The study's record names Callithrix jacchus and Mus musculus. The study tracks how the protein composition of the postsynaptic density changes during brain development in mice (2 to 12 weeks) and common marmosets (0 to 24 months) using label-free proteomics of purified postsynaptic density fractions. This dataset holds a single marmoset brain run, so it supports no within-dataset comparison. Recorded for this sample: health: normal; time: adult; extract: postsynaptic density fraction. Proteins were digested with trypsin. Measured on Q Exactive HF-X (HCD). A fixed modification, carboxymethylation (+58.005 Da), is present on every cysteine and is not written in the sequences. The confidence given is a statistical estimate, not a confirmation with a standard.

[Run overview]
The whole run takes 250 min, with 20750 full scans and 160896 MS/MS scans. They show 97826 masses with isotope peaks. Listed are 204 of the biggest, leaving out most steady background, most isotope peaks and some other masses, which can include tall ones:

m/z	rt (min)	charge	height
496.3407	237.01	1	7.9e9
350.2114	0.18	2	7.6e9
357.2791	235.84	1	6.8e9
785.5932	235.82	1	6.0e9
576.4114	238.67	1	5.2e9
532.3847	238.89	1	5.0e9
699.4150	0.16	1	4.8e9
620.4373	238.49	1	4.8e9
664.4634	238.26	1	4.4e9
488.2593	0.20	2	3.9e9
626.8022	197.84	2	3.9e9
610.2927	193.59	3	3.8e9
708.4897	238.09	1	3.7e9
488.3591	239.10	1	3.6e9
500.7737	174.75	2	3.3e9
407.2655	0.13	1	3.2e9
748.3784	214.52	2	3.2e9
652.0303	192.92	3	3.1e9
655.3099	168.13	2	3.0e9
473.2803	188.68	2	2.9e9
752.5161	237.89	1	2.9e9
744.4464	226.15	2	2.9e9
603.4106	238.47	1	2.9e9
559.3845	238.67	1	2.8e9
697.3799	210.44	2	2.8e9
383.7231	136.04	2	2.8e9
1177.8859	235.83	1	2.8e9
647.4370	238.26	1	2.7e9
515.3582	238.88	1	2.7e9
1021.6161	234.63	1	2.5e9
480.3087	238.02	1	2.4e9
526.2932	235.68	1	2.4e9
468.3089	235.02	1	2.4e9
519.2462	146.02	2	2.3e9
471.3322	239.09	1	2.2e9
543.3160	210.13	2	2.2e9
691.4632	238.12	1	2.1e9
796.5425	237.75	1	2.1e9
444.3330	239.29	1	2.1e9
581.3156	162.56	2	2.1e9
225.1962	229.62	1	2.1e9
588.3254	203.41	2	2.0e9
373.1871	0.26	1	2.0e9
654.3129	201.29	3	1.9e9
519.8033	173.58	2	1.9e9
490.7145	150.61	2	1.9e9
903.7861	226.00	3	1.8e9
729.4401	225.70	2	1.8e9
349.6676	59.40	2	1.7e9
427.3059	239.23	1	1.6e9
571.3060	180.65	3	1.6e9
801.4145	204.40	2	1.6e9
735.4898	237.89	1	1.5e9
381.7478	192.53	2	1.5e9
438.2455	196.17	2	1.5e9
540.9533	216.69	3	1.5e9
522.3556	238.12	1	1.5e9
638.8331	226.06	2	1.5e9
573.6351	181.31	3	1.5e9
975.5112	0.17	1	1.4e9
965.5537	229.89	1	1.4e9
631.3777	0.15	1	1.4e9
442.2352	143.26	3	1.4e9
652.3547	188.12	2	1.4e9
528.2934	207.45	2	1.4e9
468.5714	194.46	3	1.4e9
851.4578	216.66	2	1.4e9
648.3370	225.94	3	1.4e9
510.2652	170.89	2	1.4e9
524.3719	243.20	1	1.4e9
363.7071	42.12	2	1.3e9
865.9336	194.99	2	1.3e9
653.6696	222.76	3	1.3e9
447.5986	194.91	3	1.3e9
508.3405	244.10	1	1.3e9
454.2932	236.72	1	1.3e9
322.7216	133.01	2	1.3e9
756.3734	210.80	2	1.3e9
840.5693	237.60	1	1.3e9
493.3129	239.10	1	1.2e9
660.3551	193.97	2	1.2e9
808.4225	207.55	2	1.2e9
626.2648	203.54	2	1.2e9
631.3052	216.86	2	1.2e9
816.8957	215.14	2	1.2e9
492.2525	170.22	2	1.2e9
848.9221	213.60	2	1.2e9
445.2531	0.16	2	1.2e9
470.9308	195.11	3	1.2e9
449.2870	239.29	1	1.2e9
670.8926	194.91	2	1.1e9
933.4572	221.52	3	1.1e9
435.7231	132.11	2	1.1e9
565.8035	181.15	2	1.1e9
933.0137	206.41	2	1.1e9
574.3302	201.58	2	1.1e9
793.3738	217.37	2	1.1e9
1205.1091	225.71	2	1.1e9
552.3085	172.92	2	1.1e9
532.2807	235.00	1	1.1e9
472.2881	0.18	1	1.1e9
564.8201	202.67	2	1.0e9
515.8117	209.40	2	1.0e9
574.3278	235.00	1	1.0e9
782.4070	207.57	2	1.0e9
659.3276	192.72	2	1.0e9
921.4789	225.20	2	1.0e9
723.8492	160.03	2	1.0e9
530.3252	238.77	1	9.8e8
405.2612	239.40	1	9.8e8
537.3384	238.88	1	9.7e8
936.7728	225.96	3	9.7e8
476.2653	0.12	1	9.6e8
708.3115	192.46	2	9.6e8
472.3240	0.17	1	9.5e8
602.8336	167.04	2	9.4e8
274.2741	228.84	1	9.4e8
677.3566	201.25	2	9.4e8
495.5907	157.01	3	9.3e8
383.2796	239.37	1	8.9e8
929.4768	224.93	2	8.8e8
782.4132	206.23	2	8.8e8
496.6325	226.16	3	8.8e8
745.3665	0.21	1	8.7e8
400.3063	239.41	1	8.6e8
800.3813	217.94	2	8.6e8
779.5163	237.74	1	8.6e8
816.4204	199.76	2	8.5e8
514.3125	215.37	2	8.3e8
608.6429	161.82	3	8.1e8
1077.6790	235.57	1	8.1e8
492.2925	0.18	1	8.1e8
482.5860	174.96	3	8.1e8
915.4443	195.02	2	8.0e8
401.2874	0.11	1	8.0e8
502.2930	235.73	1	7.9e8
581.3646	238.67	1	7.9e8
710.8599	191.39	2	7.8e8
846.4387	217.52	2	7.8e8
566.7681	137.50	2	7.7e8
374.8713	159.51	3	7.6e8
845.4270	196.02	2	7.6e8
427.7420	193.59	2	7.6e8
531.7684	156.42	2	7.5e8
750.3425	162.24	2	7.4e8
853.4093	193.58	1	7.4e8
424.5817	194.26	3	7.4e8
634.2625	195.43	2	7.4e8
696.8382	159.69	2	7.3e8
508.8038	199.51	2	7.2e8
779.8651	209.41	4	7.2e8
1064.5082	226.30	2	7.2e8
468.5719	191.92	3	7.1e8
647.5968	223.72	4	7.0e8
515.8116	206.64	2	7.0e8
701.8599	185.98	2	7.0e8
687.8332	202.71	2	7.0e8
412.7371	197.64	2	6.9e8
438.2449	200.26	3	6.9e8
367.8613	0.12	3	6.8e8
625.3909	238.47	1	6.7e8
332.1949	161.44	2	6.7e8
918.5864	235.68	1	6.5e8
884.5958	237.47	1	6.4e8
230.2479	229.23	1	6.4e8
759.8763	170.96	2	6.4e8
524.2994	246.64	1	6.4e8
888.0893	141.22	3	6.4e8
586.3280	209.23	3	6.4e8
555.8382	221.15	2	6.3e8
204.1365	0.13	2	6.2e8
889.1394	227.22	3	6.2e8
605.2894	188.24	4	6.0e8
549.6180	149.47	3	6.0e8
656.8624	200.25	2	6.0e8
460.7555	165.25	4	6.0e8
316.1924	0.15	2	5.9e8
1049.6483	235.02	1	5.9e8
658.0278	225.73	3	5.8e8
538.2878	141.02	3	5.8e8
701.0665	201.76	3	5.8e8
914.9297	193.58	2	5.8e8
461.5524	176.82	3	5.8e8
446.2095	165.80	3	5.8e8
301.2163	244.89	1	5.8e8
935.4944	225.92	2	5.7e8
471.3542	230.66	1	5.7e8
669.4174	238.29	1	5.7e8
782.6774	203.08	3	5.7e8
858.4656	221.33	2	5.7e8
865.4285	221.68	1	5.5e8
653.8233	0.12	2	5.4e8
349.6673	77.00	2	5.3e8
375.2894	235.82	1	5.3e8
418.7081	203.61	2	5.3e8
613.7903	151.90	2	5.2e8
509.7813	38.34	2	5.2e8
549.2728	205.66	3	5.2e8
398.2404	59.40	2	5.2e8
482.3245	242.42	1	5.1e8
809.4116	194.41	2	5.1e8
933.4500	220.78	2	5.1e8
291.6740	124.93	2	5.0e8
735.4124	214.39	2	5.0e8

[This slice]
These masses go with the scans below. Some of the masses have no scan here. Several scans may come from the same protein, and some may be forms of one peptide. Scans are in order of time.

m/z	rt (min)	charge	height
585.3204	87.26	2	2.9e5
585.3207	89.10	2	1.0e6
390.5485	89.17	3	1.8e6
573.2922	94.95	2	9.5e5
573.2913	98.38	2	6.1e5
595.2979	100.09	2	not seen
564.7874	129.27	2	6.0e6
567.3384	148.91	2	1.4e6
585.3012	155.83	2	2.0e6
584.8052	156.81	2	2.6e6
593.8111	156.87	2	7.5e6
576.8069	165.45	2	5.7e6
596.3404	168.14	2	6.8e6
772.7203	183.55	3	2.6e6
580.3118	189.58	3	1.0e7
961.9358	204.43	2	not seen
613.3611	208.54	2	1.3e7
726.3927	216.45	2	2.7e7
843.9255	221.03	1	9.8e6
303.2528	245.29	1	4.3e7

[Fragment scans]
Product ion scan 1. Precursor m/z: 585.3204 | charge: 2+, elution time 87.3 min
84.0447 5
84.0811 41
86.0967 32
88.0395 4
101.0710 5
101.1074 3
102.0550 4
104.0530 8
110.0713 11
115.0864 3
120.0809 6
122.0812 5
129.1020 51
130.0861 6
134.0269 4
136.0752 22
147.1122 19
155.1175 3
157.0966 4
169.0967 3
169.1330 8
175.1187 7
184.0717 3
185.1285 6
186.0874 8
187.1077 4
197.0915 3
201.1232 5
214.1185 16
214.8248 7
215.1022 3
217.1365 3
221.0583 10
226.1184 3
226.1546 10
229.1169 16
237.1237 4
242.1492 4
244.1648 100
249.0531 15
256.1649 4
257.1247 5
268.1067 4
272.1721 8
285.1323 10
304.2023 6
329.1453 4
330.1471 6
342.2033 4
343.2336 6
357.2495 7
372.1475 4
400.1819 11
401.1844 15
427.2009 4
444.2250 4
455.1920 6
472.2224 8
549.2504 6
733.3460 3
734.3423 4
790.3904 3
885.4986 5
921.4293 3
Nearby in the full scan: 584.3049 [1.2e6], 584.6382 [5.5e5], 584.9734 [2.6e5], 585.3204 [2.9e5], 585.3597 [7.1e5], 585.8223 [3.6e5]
Peak labels: y_1 at 147.1122; y_3 at 343.2336; y_9 at 885.4986; b_2 at 285.1323; y_1-18 at 129.1020; y_1-17 at 130.0861; imm. K-17 at 84.0811; imm. D at 88.0395; imm. K at 101.1074; imm. H at 110.0713; imm. F at 120.0809
What it could be:
#1 FHDSAVVAPVK (0.85)
#2 FHDSAVVAVPK (0.05)
From: Microtubule associated protein 6 (MAP6, F6UHV8)

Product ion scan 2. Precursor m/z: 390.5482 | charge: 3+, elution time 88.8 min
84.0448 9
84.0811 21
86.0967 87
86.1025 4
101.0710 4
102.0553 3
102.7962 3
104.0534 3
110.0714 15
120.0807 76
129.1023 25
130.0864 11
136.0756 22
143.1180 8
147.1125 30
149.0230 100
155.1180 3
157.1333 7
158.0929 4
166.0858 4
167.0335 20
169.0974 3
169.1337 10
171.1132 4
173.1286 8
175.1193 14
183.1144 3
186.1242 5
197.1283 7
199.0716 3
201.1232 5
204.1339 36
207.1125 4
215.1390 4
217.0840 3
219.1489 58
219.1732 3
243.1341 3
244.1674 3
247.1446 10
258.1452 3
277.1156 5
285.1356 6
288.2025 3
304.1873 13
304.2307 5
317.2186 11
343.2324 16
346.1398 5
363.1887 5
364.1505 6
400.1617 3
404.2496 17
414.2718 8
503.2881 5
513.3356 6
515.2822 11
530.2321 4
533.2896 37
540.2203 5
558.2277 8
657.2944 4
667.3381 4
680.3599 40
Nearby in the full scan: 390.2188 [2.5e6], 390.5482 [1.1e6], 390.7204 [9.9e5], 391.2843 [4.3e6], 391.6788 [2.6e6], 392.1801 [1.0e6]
The same neutral mass as scan 1, at another charge, but 2 min later. Recurring here: scan 1's b_2, y_1 and y_3.
Peak labels: y_1 at 147.1125; y_3 at 343.2324; y_4 at 414.2718; y_5 at 513.3356; b_2 at 285.1356; b_3 at 400.1617; b_5 at 558.2277; b_6 at 657.2944; y_1-18 at 129.1023; y_1-17 at 130.0864; b_5-18 at 540.2203; a_5 at 530.2321; SAV internal at 258.1452; imm. K-17 at 84.0811; imm. H at 110.0714; imm. F at 120.0807
What it could be:
#1 FHDSAVVAPVK (0.99)
From: Microtubule associated protein 6 (MAP6, F6UHV8)
Probable second peptide in the scan: VFESIGK, charge 2, m/z 390.22; its peaks: y_2 at 204.1339; b_2 at 247.1446; y_3 at 317.2186; y_4 at 404.2496; y_5 at 533.2896; y_6 at 680.3599

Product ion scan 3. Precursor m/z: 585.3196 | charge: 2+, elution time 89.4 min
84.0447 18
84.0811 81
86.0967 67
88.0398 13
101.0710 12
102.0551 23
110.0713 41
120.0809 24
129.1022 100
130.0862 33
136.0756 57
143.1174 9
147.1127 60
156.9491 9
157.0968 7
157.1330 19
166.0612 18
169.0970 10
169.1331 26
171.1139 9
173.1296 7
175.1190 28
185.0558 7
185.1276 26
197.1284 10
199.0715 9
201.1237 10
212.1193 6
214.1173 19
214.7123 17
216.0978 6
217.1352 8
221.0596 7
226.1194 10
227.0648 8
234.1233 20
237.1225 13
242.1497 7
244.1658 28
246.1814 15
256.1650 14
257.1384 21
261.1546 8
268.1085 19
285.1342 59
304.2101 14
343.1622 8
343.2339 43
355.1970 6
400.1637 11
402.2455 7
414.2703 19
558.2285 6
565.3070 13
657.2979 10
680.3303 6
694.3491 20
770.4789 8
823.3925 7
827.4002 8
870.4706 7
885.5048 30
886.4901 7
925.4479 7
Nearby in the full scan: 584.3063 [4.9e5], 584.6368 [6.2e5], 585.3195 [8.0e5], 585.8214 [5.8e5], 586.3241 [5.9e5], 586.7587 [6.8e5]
The same precursor as scan 1, but 2 min later. Recurring here: that scan's b_2, y_1, y_3 and y_9.
Peak labels: y_1 at 147.1127; y_2 at 246.1814; y_3 at 343.2339; y_4 at 414.2703; y_8 at 770.4789; y_9 at 885.5048; b_2 at 285.1342; b_3 at 400.1637; b_5 at 558.2285; b_6 at 657.2979; b_8 at 827.4002; y_1-18 at 129.1022; y_1-17 at 130.0862; a_2 at 257.1384; imm. K-17 at 84.0811; imm. D at 88.0398; imm. H at 110.0713; imm. F at 120.0809
What it could be:
#1 FHDSAVVAPVK (0.99)
From: Microtubule associated protein 6 (MAP6, F6UHV8)
Probable second peptide in the scan: EDTEEYNLR, charge 2, m/z 584.76; its peaks: y_1 at 175.1190; y_3 at 402.2455; y_4 at 565.3070; y_5 at 694.3491; y_6 at 823.3925

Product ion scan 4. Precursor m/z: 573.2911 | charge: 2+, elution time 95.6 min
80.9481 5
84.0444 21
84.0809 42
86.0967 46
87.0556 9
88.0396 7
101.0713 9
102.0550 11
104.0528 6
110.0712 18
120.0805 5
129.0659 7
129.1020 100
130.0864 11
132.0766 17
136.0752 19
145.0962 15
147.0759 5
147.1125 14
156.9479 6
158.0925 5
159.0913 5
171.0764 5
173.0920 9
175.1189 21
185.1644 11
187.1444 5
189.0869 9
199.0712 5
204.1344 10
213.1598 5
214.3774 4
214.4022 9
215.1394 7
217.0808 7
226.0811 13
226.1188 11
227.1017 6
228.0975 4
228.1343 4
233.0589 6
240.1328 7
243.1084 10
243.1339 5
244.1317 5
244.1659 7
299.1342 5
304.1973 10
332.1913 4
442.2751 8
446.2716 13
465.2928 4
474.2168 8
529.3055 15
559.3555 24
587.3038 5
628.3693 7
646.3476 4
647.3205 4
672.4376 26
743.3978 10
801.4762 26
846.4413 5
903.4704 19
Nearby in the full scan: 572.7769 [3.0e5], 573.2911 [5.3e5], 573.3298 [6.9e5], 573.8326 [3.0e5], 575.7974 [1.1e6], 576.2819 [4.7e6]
Peak labels: y_1 at 175.1189; y_4 at 442.2751; y_5 at 529.3055; y_6 at 628.3693; y_8 at 846.4413; y_9 at 903.4704; b_2 at 243.1084; y_1-17 at 158.0925; b_2-17 at 226.0811; a_1 at 87.0556; imm. Q-17 at 84.0444; imm. L/I at 86.0967; imm. Q at 101.0713; imm. M at 104.0528
What it could be:
#1 NQGSMVSGPIR (0.99)
From: Microtubule associated protein 6 (MAP6, F6UHV8)

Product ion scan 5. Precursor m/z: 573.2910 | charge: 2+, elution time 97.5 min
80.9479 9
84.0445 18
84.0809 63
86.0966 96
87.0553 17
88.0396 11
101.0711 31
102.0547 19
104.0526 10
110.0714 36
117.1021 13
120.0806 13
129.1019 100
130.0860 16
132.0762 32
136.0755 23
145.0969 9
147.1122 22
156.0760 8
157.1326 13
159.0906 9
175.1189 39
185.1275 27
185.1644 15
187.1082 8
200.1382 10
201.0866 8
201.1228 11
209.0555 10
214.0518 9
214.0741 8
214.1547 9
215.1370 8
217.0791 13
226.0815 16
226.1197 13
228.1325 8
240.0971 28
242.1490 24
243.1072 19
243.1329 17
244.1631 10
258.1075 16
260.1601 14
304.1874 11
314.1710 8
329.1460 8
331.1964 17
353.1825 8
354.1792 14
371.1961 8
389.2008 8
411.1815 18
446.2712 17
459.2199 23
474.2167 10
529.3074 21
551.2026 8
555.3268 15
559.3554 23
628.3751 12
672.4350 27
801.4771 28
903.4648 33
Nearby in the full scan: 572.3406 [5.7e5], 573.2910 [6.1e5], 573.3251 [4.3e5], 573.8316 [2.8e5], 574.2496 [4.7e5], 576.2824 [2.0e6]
The same precursor as scan 4, but 2 min later. Shared peaks include that scan's b_2, y_1, y_5, y_6 and y_9.
Peak labels: y_1 at 175.1189; y_5 at 529.3074; y_6 at 628.3751; y_9 at 903.4648; b_2 at 243.1072; b_2-17 at 226.0815; a_1 at 87.0553; imm. Q-17 at 84.0445; imm. L/I at 86.0966; imm. Q at 101.0711; imm. M at 104.0526
What it could be:
#1 NQGSMVSGPIR (0.90)
From: Microtubule associated protein 6 (MAP6, F6UHV8)

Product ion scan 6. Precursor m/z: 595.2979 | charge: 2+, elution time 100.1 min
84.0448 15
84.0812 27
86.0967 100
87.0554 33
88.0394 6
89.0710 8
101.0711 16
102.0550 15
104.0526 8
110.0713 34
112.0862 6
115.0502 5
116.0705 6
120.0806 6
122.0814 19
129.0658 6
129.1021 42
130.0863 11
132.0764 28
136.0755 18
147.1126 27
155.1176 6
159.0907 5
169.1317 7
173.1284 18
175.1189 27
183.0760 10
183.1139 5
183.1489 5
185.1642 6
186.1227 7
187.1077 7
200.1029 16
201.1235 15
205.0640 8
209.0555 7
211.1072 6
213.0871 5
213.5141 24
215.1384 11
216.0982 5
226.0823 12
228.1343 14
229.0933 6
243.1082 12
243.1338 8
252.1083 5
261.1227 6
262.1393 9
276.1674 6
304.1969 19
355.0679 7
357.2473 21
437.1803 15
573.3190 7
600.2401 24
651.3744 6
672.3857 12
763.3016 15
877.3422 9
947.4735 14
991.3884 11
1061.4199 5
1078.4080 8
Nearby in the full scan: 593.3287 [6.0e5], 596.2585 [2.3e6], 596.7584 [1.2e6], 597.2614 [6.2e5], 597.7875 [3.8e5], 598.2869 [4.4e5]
Peak labels: y_1 at 147.1126; y_3 at 357.2473; y_5 at 573.3190; y_6 at 672.3857; y_9 at 947.4735; b_2 at 243.1082; y_1-18 at 129.1021; y_1-17 at 130.0863; b_2-17 at 226.0823; b_6-17 at 600.2401; a_1 at 87.0554; imm. E-18 at 84.0448; imm. K-17 at 84.0812; imm. L/I at 86.0967; imm. Q at 101.0711; imm. E at 102.0550; imm. M at 104.0526
What it could be:
#1 NQGSMVSEPIK (0.99)
From: Microtubule associated protein 6 (MAP6, F6UHV8)

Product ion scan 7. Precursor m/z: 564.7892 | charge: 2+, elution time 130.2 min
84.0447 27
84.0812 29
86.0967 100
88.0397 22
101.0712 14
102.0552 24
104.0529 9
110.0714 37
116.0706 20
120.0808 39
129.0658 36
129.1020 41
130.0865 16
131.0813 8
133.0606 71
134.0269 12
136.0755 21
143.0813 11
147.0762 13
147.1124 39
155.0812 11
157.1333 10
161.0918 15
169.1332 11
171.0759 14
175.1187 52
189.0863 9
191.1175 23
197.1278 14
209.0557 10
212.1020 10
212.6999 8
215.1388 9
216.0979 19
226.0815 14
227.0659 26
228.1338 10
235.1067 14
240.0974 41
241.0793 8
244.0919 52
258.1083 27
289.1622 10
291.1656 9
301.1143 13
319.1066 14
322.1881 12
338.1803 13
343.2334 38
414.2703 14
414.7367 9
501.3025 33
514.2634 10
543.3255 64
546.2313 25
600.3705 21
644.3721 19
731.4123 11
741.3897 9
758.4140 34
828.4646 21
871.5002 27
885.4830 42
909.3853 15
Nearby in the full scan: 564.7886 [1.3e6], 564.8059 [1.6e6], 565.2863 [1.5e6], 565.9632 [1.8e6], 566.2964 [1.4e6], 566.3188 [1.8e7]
Peak labels: y_1 at 147.1124; y_3 at 343.2334; y_4 at 414.2703; y_5 at 501.3025; y_6 at 600.3705; y_7 at 731.4123; y_8 at 828.4646; y_8(2+) at 414.7367; y_9 at 885.4830; b_2 at 244.0919; b_3 at 301.1143; y_1-18 at 129.1020; y_1-17 at 130.0865; b_2-18 at 226.0815; b_2-17 at 227.0659; a_1 at 88.0397; a_2 at 216.0979; imm. Q-17 at 84.0447; imm. K-17 at 84.0812; imm. Q at 101.0712; imm. M at 104.0529
What it could be:
#1 DQGPMVSAPVK (0.99)
From: Microtubule associated protein 6 (MAP6, F6UHV8)

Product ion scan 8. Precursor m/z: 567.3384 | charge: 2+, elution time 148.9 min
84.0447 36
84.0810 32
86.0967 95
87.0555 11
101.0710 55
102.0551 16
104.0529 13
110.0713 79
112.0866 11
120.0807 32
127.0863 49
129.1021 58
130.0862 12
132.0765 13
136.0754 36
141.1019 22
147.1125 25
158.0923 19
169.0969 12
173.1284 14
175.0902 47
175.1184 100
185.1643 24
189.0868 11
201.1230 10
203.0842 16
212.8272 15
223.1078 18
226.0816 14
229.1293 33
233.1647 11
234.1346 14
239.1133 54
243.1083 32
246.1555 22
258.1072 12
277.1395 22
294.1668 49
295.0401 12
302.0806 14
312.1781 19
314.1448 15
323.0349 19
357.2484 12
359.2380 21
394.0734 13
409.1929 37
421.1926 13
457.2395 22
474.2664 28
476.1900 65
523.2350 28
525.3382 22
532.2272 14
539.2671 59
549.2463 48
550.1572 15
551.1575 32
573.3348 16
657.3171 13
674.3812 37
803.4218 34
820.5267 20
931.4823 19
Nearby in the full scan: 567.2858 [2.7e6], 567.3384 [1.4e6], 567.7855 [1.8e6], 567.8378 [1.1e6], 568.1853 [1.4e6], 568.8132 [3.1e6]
Peak labels: y_1 at 147.1125; y_3 at 357.2484; y_5 at 525.3382; y_8 at 820.5267; b_2 at 243.1083; b_3 at 314.1448; y_1-18 at 129.1021; y_1-17 at 130.0862; b_2-17 at 226.0816; a_1 at 87.0555; imm. Q-17 at 84.0447; imm. K-17 at 84.0810; imm. L/I at 86.0967; imm. Q at 101.0710
What it could be:
#1 NQAPVVPAPIK (0.90)
From: Microtubule associated protein 6 (MAP6, F6UHV8)
Probable second peptide in the scan: AMQETVDALR, charge 2, m/z 567.28; its peaks: y_1 at 175.1184; b_2 at 203.0842; y_3 at 359.2380; y_4 at 474.2664; y_5 at 573.3348; y_6 at 674.3812; y_7 at 803.4218; y_8 at 931.4823

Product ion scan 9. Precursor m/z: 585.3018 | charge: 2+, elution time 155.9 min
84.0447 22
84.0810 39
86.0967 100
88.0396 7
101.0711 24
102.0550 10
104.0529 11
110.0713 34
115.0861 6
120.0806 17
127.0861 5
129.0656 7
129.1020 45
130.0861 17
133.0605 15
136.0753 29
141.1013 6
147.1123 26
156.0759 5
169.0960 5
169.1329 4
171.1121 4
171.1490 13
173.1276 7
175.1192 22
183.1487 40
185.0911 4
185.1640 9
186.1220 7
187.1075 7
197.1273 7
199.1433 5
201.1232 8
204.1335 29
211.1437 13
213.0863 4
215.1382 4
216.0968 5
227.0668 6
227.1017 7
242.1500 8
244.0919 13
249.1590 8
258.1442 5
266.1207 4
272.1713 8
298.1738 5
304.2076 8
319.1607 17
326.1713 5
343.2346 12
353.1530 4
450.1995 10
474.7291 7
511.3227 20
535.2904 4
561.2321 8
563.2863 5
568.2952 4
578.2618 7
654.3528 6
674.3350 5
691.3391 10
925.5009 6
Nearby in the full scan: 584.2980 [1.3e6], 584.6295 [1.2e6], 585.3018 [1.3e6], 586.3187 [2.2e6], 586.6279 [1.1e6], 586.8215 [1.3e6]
Peak labels: y_1 at 147.1123; y_3 at 343.2346; y_5 at 511.3227; b_2 at 244.0919; y_1-18 at 129.1020; y_1-17 at 130.0861; b_2-17 at 227.0668; b_7-64 at 691.3391; a_1 at 88.0396; a_2 at 216.0968; imm. Q-17 at 84.0447; imm. K-17 at 84.0810; imm. L/I at 86.0967; imm. Q at 101.0711; imm. M at 104.0529
What it could be:
#1 DQGPM(ox)IPAPVK via the M+1 peak (0.45)
#2 another sequence or form (0.55)
From: Microtubule associated protein 6 (MAP6, F6UHV8), if the peptide is right

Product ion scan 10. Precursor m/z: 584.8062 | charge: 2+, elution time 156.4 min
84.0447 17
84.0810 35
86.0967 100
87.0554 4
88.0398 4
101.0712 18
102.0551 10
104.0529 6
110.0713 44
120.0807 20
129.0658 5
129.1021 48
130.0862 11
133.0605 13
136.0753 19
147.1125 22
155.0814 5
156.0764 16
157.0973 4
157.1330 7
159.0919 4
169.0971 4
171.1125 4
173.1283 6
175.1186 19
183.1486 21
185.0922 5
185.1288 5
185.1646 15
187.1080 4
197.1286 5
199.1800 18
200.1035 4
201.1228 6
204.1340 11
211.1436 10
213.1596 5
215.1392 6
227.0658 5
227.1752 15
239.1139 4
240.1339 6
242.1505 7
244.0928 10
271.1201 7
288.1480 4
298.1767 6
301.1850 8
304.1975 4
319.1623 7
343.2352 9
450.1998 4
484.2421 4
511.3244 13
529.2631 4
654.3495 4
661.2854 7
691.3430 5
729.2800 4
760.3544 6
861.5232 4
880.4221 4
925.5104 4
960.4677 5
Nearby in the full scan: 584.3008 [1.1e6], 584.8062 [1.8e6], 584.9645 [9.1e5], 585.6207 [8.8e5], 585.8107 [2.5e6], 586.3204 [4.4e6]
Peak labels: y_1 at 147.1125; y_3 at 343.2352; y_5 at 511.3244; y_9 at 925.5104; b_2 at 244.0928; y_1-18 at 129.1021; y_1-17 at 130.0862; y_6-17(2+) at 304.1975; y_9-64 at 861.5232; b_2-17 at 227.0658; b_7-64 at 691.3430; a_1 at 88.0398; imm. Q-17 at 84.0447; imm. K-17 at 84.0810; imm. L/I at 86.0967; imm. Q at 101.0712; imm. M at 104.0529
What it could be:
#1 DQGPM(ox)IPAPVK (0.90)
From: Microtubule associated protein 6 (MAP6, F6UHV8)

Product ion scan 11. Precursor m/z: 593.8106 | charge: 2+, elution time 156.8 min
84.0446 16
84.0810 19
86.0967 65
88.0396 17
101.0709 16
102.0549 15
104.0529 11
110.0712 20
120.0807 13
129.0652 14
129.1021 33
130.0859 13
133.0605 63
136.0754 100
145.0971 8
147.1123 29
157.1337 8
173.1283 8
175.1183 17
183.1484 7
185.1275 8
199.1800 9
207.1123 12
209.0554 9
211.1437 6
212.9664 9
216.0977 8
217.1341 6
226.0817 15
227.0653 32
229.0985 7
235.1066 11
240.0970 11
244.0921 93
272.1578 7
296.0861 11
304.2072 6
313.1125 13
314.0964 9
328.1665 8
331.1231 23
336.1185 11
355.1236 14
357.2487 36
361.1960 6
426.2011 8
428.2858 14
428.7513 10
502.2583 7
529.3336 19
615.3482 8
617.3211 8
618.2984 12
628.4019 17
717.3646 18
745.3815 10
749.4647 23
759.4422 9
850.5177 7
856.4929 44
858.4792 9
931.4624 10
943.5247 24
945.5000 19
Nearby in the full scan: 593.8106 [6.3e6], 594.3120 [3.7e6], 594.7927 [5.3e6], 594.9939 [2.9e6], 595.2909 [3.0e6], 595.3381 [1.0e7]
Peak labels: y_1 at 147.1123; y_3 at 357.2487; y_4 at 428.2858; y_5 at 529.3336; y_6 at 628.4019; y_7 at 759.4422; y_8 at 856.4929; y_8(2+) at 428.7513; y_9 at 943.5247; b_2 at 244.0921; b_3 at 331.1231; y_1-18 at 129.1021; y_1-17 at 130.0859; b_2-18 at 226.0817; b_2-17 at 227.0653; b_3-18 at 313.1125; b_3-17 at 314.0964; a_1 at 88.0396; a_2 at 216.0977; PI-28 internal at 183.1484; PI internal at 211.1437; PM internal at 229.0985; VTA internal at 272.1578; PMV internal at 328.1665; imm. Q-17 at 84.0446; imm. K-17 at 84.0810; imm. L/I at 86.0967; imm. Q at 101.0709; imm. M at 104.0529
What it could be:
#1 DQSPMVTAPIK (0.99)
From: Microtubule associated protein 6 (MAP6, F6UHV8)

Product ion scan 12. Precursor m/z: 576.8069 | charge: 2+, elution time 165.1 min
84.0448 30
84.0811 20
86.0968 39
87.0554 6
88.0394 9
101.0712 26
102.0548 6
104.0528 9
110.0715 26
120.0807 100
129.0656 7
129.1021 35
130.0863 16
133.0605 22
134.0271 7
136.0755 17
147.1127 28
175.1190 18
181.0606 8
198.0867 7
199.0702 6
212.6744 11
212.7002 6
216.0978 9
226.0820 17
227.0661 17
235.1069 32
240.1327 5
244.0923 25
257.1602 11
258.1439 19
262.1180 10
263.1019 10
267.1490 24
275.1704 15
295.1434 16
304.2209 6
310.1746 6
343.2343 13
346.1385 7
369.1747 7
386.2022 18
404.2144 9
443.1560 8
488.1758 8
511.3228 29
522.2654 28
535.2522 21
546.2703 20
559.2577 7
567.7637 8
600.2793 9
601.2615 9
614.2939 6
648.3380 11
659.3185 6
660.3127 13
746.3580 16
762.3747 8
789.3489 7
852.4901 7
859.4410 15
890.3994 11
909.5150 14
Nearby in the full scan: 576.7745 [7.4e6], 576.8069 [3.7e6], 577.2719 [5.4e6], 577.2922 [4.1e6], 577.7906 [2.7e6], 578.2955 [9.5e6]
Relative to scan 10, the neutral mass is about 16.00 Da lighter. Shared peaks include that scan's b_2, y_1, y_3 and y_5. Shifted by that mass: scan 10's y_9 to 909.5150.
Peak labels: y_1 at 147.1127; y_3 at 343.2343; y_5 at 511.3228; y_8 at 852.4901; y_9 at 909.5150; b_2 at 244.0923; y_1-18 at 129.1021; y_1-17 at 130.0863; b_2-18 at 226.0820; b_2-17 at 227.0661; b_9-17 at 890.3994; a_1 at 88.0394; a_2 at 216.0978; imm. Q-17 at 84.0448; imm. K-17 at 84.0811; imm. L/I at 86.0968; imm. Q at 101.0712; imm. M at 104.0528
What it could be:
#1 DQGPMIPAPVK (0.99)
From: Microtubule associated protein 6 (MAP6, F6UHV8)
Probable second peptide in the scan: QDFNLMEQK, charge 2, m/z 576.77; its peaks: y_2 at 275.1704; y_3 at 404.2144; y_4 at 535.2522; y_5 at 648.3380; y_6 at 762.3747

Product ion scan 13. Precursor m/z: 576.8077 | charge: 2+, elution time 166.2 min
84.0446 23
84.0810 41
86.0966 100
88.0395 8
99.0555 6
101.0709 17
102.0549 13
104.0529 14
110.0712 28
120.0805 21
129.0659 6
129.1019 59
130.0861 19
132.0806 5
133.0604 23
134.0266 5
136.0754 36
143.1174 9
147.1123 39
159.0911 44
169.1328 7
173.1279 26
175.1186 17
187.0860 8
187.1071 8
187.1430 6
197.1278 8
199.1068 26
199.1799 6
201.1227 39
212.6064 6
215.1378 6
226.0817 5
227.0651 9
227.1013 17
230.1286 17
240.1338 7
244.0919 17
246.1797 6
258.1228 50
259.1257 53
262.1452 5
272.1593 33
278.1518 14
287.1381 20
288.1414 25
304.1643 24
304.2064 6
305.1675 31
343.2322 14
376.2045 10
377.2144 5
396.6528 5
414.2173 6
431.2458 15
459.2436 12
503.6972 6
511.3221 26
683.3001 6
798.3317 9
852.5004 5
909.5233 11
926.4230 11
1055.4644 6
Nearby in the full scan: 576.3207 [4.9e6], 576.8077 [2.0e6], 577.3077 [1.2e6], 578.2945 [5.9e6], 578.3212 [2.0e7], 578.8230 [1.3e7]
The same precursor as scan 12. Recurring here: scan 12's b_2, y_1, y_3, y_5, y_8 and y_9.
Peak labels: y_1 at 147.1123; y_2 at 246.1797; y_3 at 343.2322; y_5 at 511.3221; y_8 at 852.5004; y_9 at 909.5233; b_2 at 244.0919; y_1-18 at 129.1019; y_1-17 at 130.0861; b_2-18 at 226.0817; b_2-17 at 227.0651; a_1 at 88.0395; imm. Q-17 at 84.0446; imm. K-17 at 84.0810; imm. L/I at 86.0966; imm. Q at 101.0709; imm. M at 104.0529
What it could be:
#1 DQGPMIPAPVK (0.99)
From: Microtubule associated protein 6 (MAP6, F6UHV8)

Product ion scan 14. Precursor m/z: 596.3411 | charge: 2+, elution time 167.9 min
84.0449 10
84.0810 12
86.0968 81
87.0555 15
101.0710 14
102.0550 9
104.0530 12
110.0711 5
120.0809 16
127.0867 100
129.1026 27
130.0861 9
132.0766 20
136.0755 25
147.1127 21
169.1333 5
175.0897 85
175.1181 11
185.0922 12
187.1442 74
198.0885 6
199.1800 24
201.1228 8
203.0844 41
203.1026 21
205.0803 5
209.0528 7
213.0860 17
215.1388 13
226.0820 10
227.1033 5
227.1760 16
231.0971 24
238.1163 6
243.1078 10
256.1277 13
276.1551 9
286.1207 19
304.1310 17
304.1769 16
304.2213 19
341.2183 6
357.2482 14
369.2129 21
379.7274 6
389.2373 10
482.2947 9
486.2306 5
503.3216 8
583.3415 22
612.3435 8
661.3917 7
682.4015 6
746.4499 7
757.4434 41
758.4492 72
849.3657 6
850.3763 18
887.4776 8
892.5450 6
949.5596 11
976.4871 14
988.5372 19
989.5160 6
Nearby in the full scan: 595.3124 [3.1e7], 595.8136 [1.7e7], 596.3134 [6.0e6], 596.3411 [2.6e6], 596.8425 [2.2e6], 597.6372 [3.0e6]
Peak labels: y_1 at 147.1127; y_3 at 357.2482; y_5 at 583.3415; y_6 at 682.4015; y_8 at 892.5450; y_9 at 949.5596; b_2 at 243.1078; y_1-18 at 129.1026; y_1-17 at 130.0861; b_2-17 at 226.0820; a_1 at 87.0555; imm. E-18 at 84.0449; imm. K-17 at 84.0810; imm. L/I at 86.0968; imm. Q at 101.0710; imm. E at 102.0550
What it could be:
#1 NQGPIVPEPLK (0.99)
From: Microtubule associated protein 6 (MAP6, F6UHV8)

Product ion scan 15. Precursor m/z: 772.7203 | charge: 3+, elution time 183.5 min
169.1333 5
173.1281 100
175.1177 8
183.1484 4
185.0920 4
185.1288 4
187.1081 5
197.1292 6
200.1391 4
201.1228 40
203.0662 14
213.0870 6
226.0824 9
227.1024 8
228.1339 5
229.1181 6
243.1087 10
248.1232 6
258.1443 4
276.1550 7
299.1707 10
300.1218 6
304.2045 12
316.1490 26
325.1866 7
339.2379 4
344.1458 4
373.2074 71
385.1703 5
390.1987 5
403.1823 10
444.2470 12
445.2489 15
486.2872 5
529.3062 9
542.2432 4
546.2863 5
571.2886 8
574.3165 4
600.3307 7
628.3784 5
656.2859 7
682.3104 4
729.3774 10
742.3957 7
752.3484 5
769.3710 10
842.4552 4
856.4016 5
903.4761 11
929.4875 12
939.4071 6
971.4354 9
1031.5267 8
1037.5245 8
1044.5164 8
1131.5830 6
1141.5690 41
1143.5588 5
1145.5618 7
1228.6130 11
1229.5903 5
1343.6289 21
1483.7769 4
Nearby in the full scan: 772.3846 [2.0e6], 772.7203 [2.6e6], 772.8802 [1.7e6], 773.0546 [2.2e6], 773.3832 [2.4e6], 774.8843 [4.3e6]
Against scan 4, the neutral mass is about 1170.57 Da heavier. Recurring here: scan 4's b_2, y_1, y_5, y_6 and y_9.
Peak labels: y_1 at 175.1177; y_5 at 529.3062; y_6 at 628.3784; y_9 at 903.4761; y_10 at 1031.5267; y_11 at 1145.5618; y_14 at 1483.7769; y_14(2+) at 742.3957; y_20(2+) at 1037.5245; b_2 at 243.1087; b_2-17 at 226.0824
What it could be:
#1 NQGSMVSEPIKNQGSMVSGPIR (0.90)
From: Microtubule associated protein 6 (MAP6, F6UHV8)

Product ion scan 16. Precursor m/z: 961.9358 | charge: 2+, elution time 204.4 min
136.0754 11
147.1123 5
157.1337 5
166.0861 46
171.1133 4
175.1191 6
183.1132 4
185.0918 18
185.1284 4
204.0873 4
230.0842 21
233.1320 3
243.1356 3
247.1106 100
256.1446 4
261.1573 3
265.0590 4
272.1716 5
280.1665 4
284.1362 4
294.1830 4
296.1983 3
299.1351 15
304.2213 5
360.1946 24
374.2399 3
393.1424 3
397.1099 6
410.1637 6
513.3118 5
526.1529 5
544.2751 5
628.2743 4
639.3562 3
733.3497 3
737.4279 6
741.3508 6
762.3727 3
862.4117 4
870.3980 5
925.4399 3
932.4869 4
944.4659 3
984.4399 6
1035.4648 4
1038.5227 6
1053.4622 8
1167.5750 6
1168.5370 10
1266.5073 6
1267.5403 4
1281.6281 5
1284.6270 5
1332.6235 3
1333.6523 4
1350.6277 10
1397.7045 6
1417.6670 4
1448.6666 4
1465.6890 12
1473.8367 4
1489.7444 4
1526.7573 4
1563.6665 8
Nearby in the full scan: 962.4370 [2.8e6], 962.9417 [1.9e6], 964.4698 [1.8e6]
Peak labels: y_3 at 397.1099; y_4 at 526.1529; y_10 at 1266.5073; y_13 at 1563.6665; b_2 at 247.1106; b_3 at 360.1946; b_11 at 1284.6270; b_12 at 1397.7045; b_13 at 1526.7573; y_2-98 at 185.0918; y_2-18 at 265.0590; y_3-98 at 299.1351; y_10-98 at 1168.5370; y_13-98 at 1465.6890; y_13-98(2+) at 733.3497; b_2-64 at 183.1132; b_3-64 at 296.1983; b_6-18 at 639.3562; IE internal at 243.1356; PHTEY internal at 628.2743; PHTEYI internal at 741.3508; imm. Y at 136.0754
What it could be:
#1 VM(ox)IPTVPHTEYIENS(ph)P (0.90)
From: Microtubule associated protein 6 (MAP6, F6UHV8)

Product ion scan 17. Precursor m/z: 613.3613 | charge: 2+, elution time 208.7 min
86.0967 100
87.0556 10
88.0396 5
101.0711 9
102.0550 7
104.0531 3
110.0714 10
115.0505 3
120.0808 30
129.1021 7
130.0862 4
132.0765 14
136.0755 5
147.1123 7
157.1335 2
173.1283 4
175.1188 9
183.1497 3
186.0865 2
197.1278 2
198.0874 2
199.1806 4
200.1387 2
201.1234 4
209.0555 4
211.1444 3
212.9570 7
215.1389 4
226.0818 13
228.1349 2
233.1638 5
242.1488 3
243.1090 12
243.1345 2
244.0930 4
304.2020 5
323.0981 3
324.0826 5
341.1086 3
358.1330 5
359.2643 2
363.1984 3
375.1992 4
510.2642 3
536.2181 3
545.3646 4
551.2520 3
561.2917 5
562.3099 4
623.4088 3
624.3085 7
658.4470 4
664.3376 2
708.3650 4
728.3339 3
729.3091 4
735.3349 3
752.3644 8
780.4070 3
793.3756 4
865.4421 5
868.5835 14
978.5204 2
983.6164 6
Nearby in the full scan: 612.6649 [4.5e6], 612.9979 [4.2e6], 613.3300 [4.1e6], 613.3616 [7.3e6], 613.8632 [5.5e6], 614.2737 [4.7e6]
Peak labels: y_1 at 147.1123; y_3 at 359.2643; y_5 at 545.3646; y_6 at 658.4470; y_8 at 868.5835; y_9 at 983.6164; b_2 at 243.1090; b_3 at 358.1330; y_1-18 at 129.1021; y_1-17 at 130.0862; b_2-17 at 226.0818; b_3-17 at 341.1086; a_1 at 87.0556; LS-28 internal at 173.1283; PI-28 internal at 183.1497; LS internal at 201.1234; PI internal at 211.1444; QD internal at 244.0930; PILSVL internal at 623.4088; imm. L/I at 86.0967; imm. D at 88.0396; imm. Q at 101.0711
What it could be:
#1 NQDPILSVLVK (0.99)
From: Microtubule associated protein 6 (MAP6, F6UHV8)

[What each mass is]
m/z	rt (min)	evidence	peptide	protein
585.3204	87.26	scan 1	FHDSAVVAPVK	MAP6
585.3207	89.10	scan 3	FHDSAVVAPVK	MAP6
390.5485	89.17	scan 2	FHDSAVVAPVK	MAP6
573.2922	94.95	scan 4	NQGSMVSGPIR	MAP6
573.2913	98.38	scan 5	NQGSMVSGPIR	MAP6
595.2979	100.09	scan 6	NQGSMVSEPIK	MAP6
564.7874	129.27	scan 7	DQGPMVSAPVK	MAP6
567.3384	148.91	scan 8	NQAPVVPAPIK	MAP6
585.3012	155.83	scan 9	DQGPM(ox)IPAPVK via the M+1 peak (only a guess)	MAP6, if the peptide is right
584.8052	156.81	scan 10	DQGPM(ox)IPAPVK	MAP6
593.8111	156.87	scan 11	DQSPMVTAPIK	MAP6
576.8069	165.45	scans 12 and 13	DQGPMIPAPVK	MAP6
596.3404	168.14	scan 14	NQGPIVPEPLK	MAP6
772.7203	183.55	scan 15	NQGSMVSEPIKNQGSMVSGPIR	MAP6
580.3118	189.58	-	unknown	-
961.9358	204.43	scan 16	VM(ox)IPTVPHTEYIENS(ph)P	MAP6
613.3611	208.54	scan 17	NQDPILSVLVK	MAP6
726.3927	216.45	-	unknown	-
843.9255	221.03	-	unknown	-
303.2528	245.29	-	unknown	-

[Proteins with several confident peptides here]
- Scans 1, 2, 3, 4, 5, 6, 7, 8, 10, 11, 12, 13, 14, 15, 16 and 17: 11 peptides of Microtubule associated protein 6 (MAP6, F6UHV8). These scans cover residues 573-594, 617-627, 661-693, 705-715, 727-737, 749-759 and 810-825 of its 825 residues. Scan 9 may belong here too.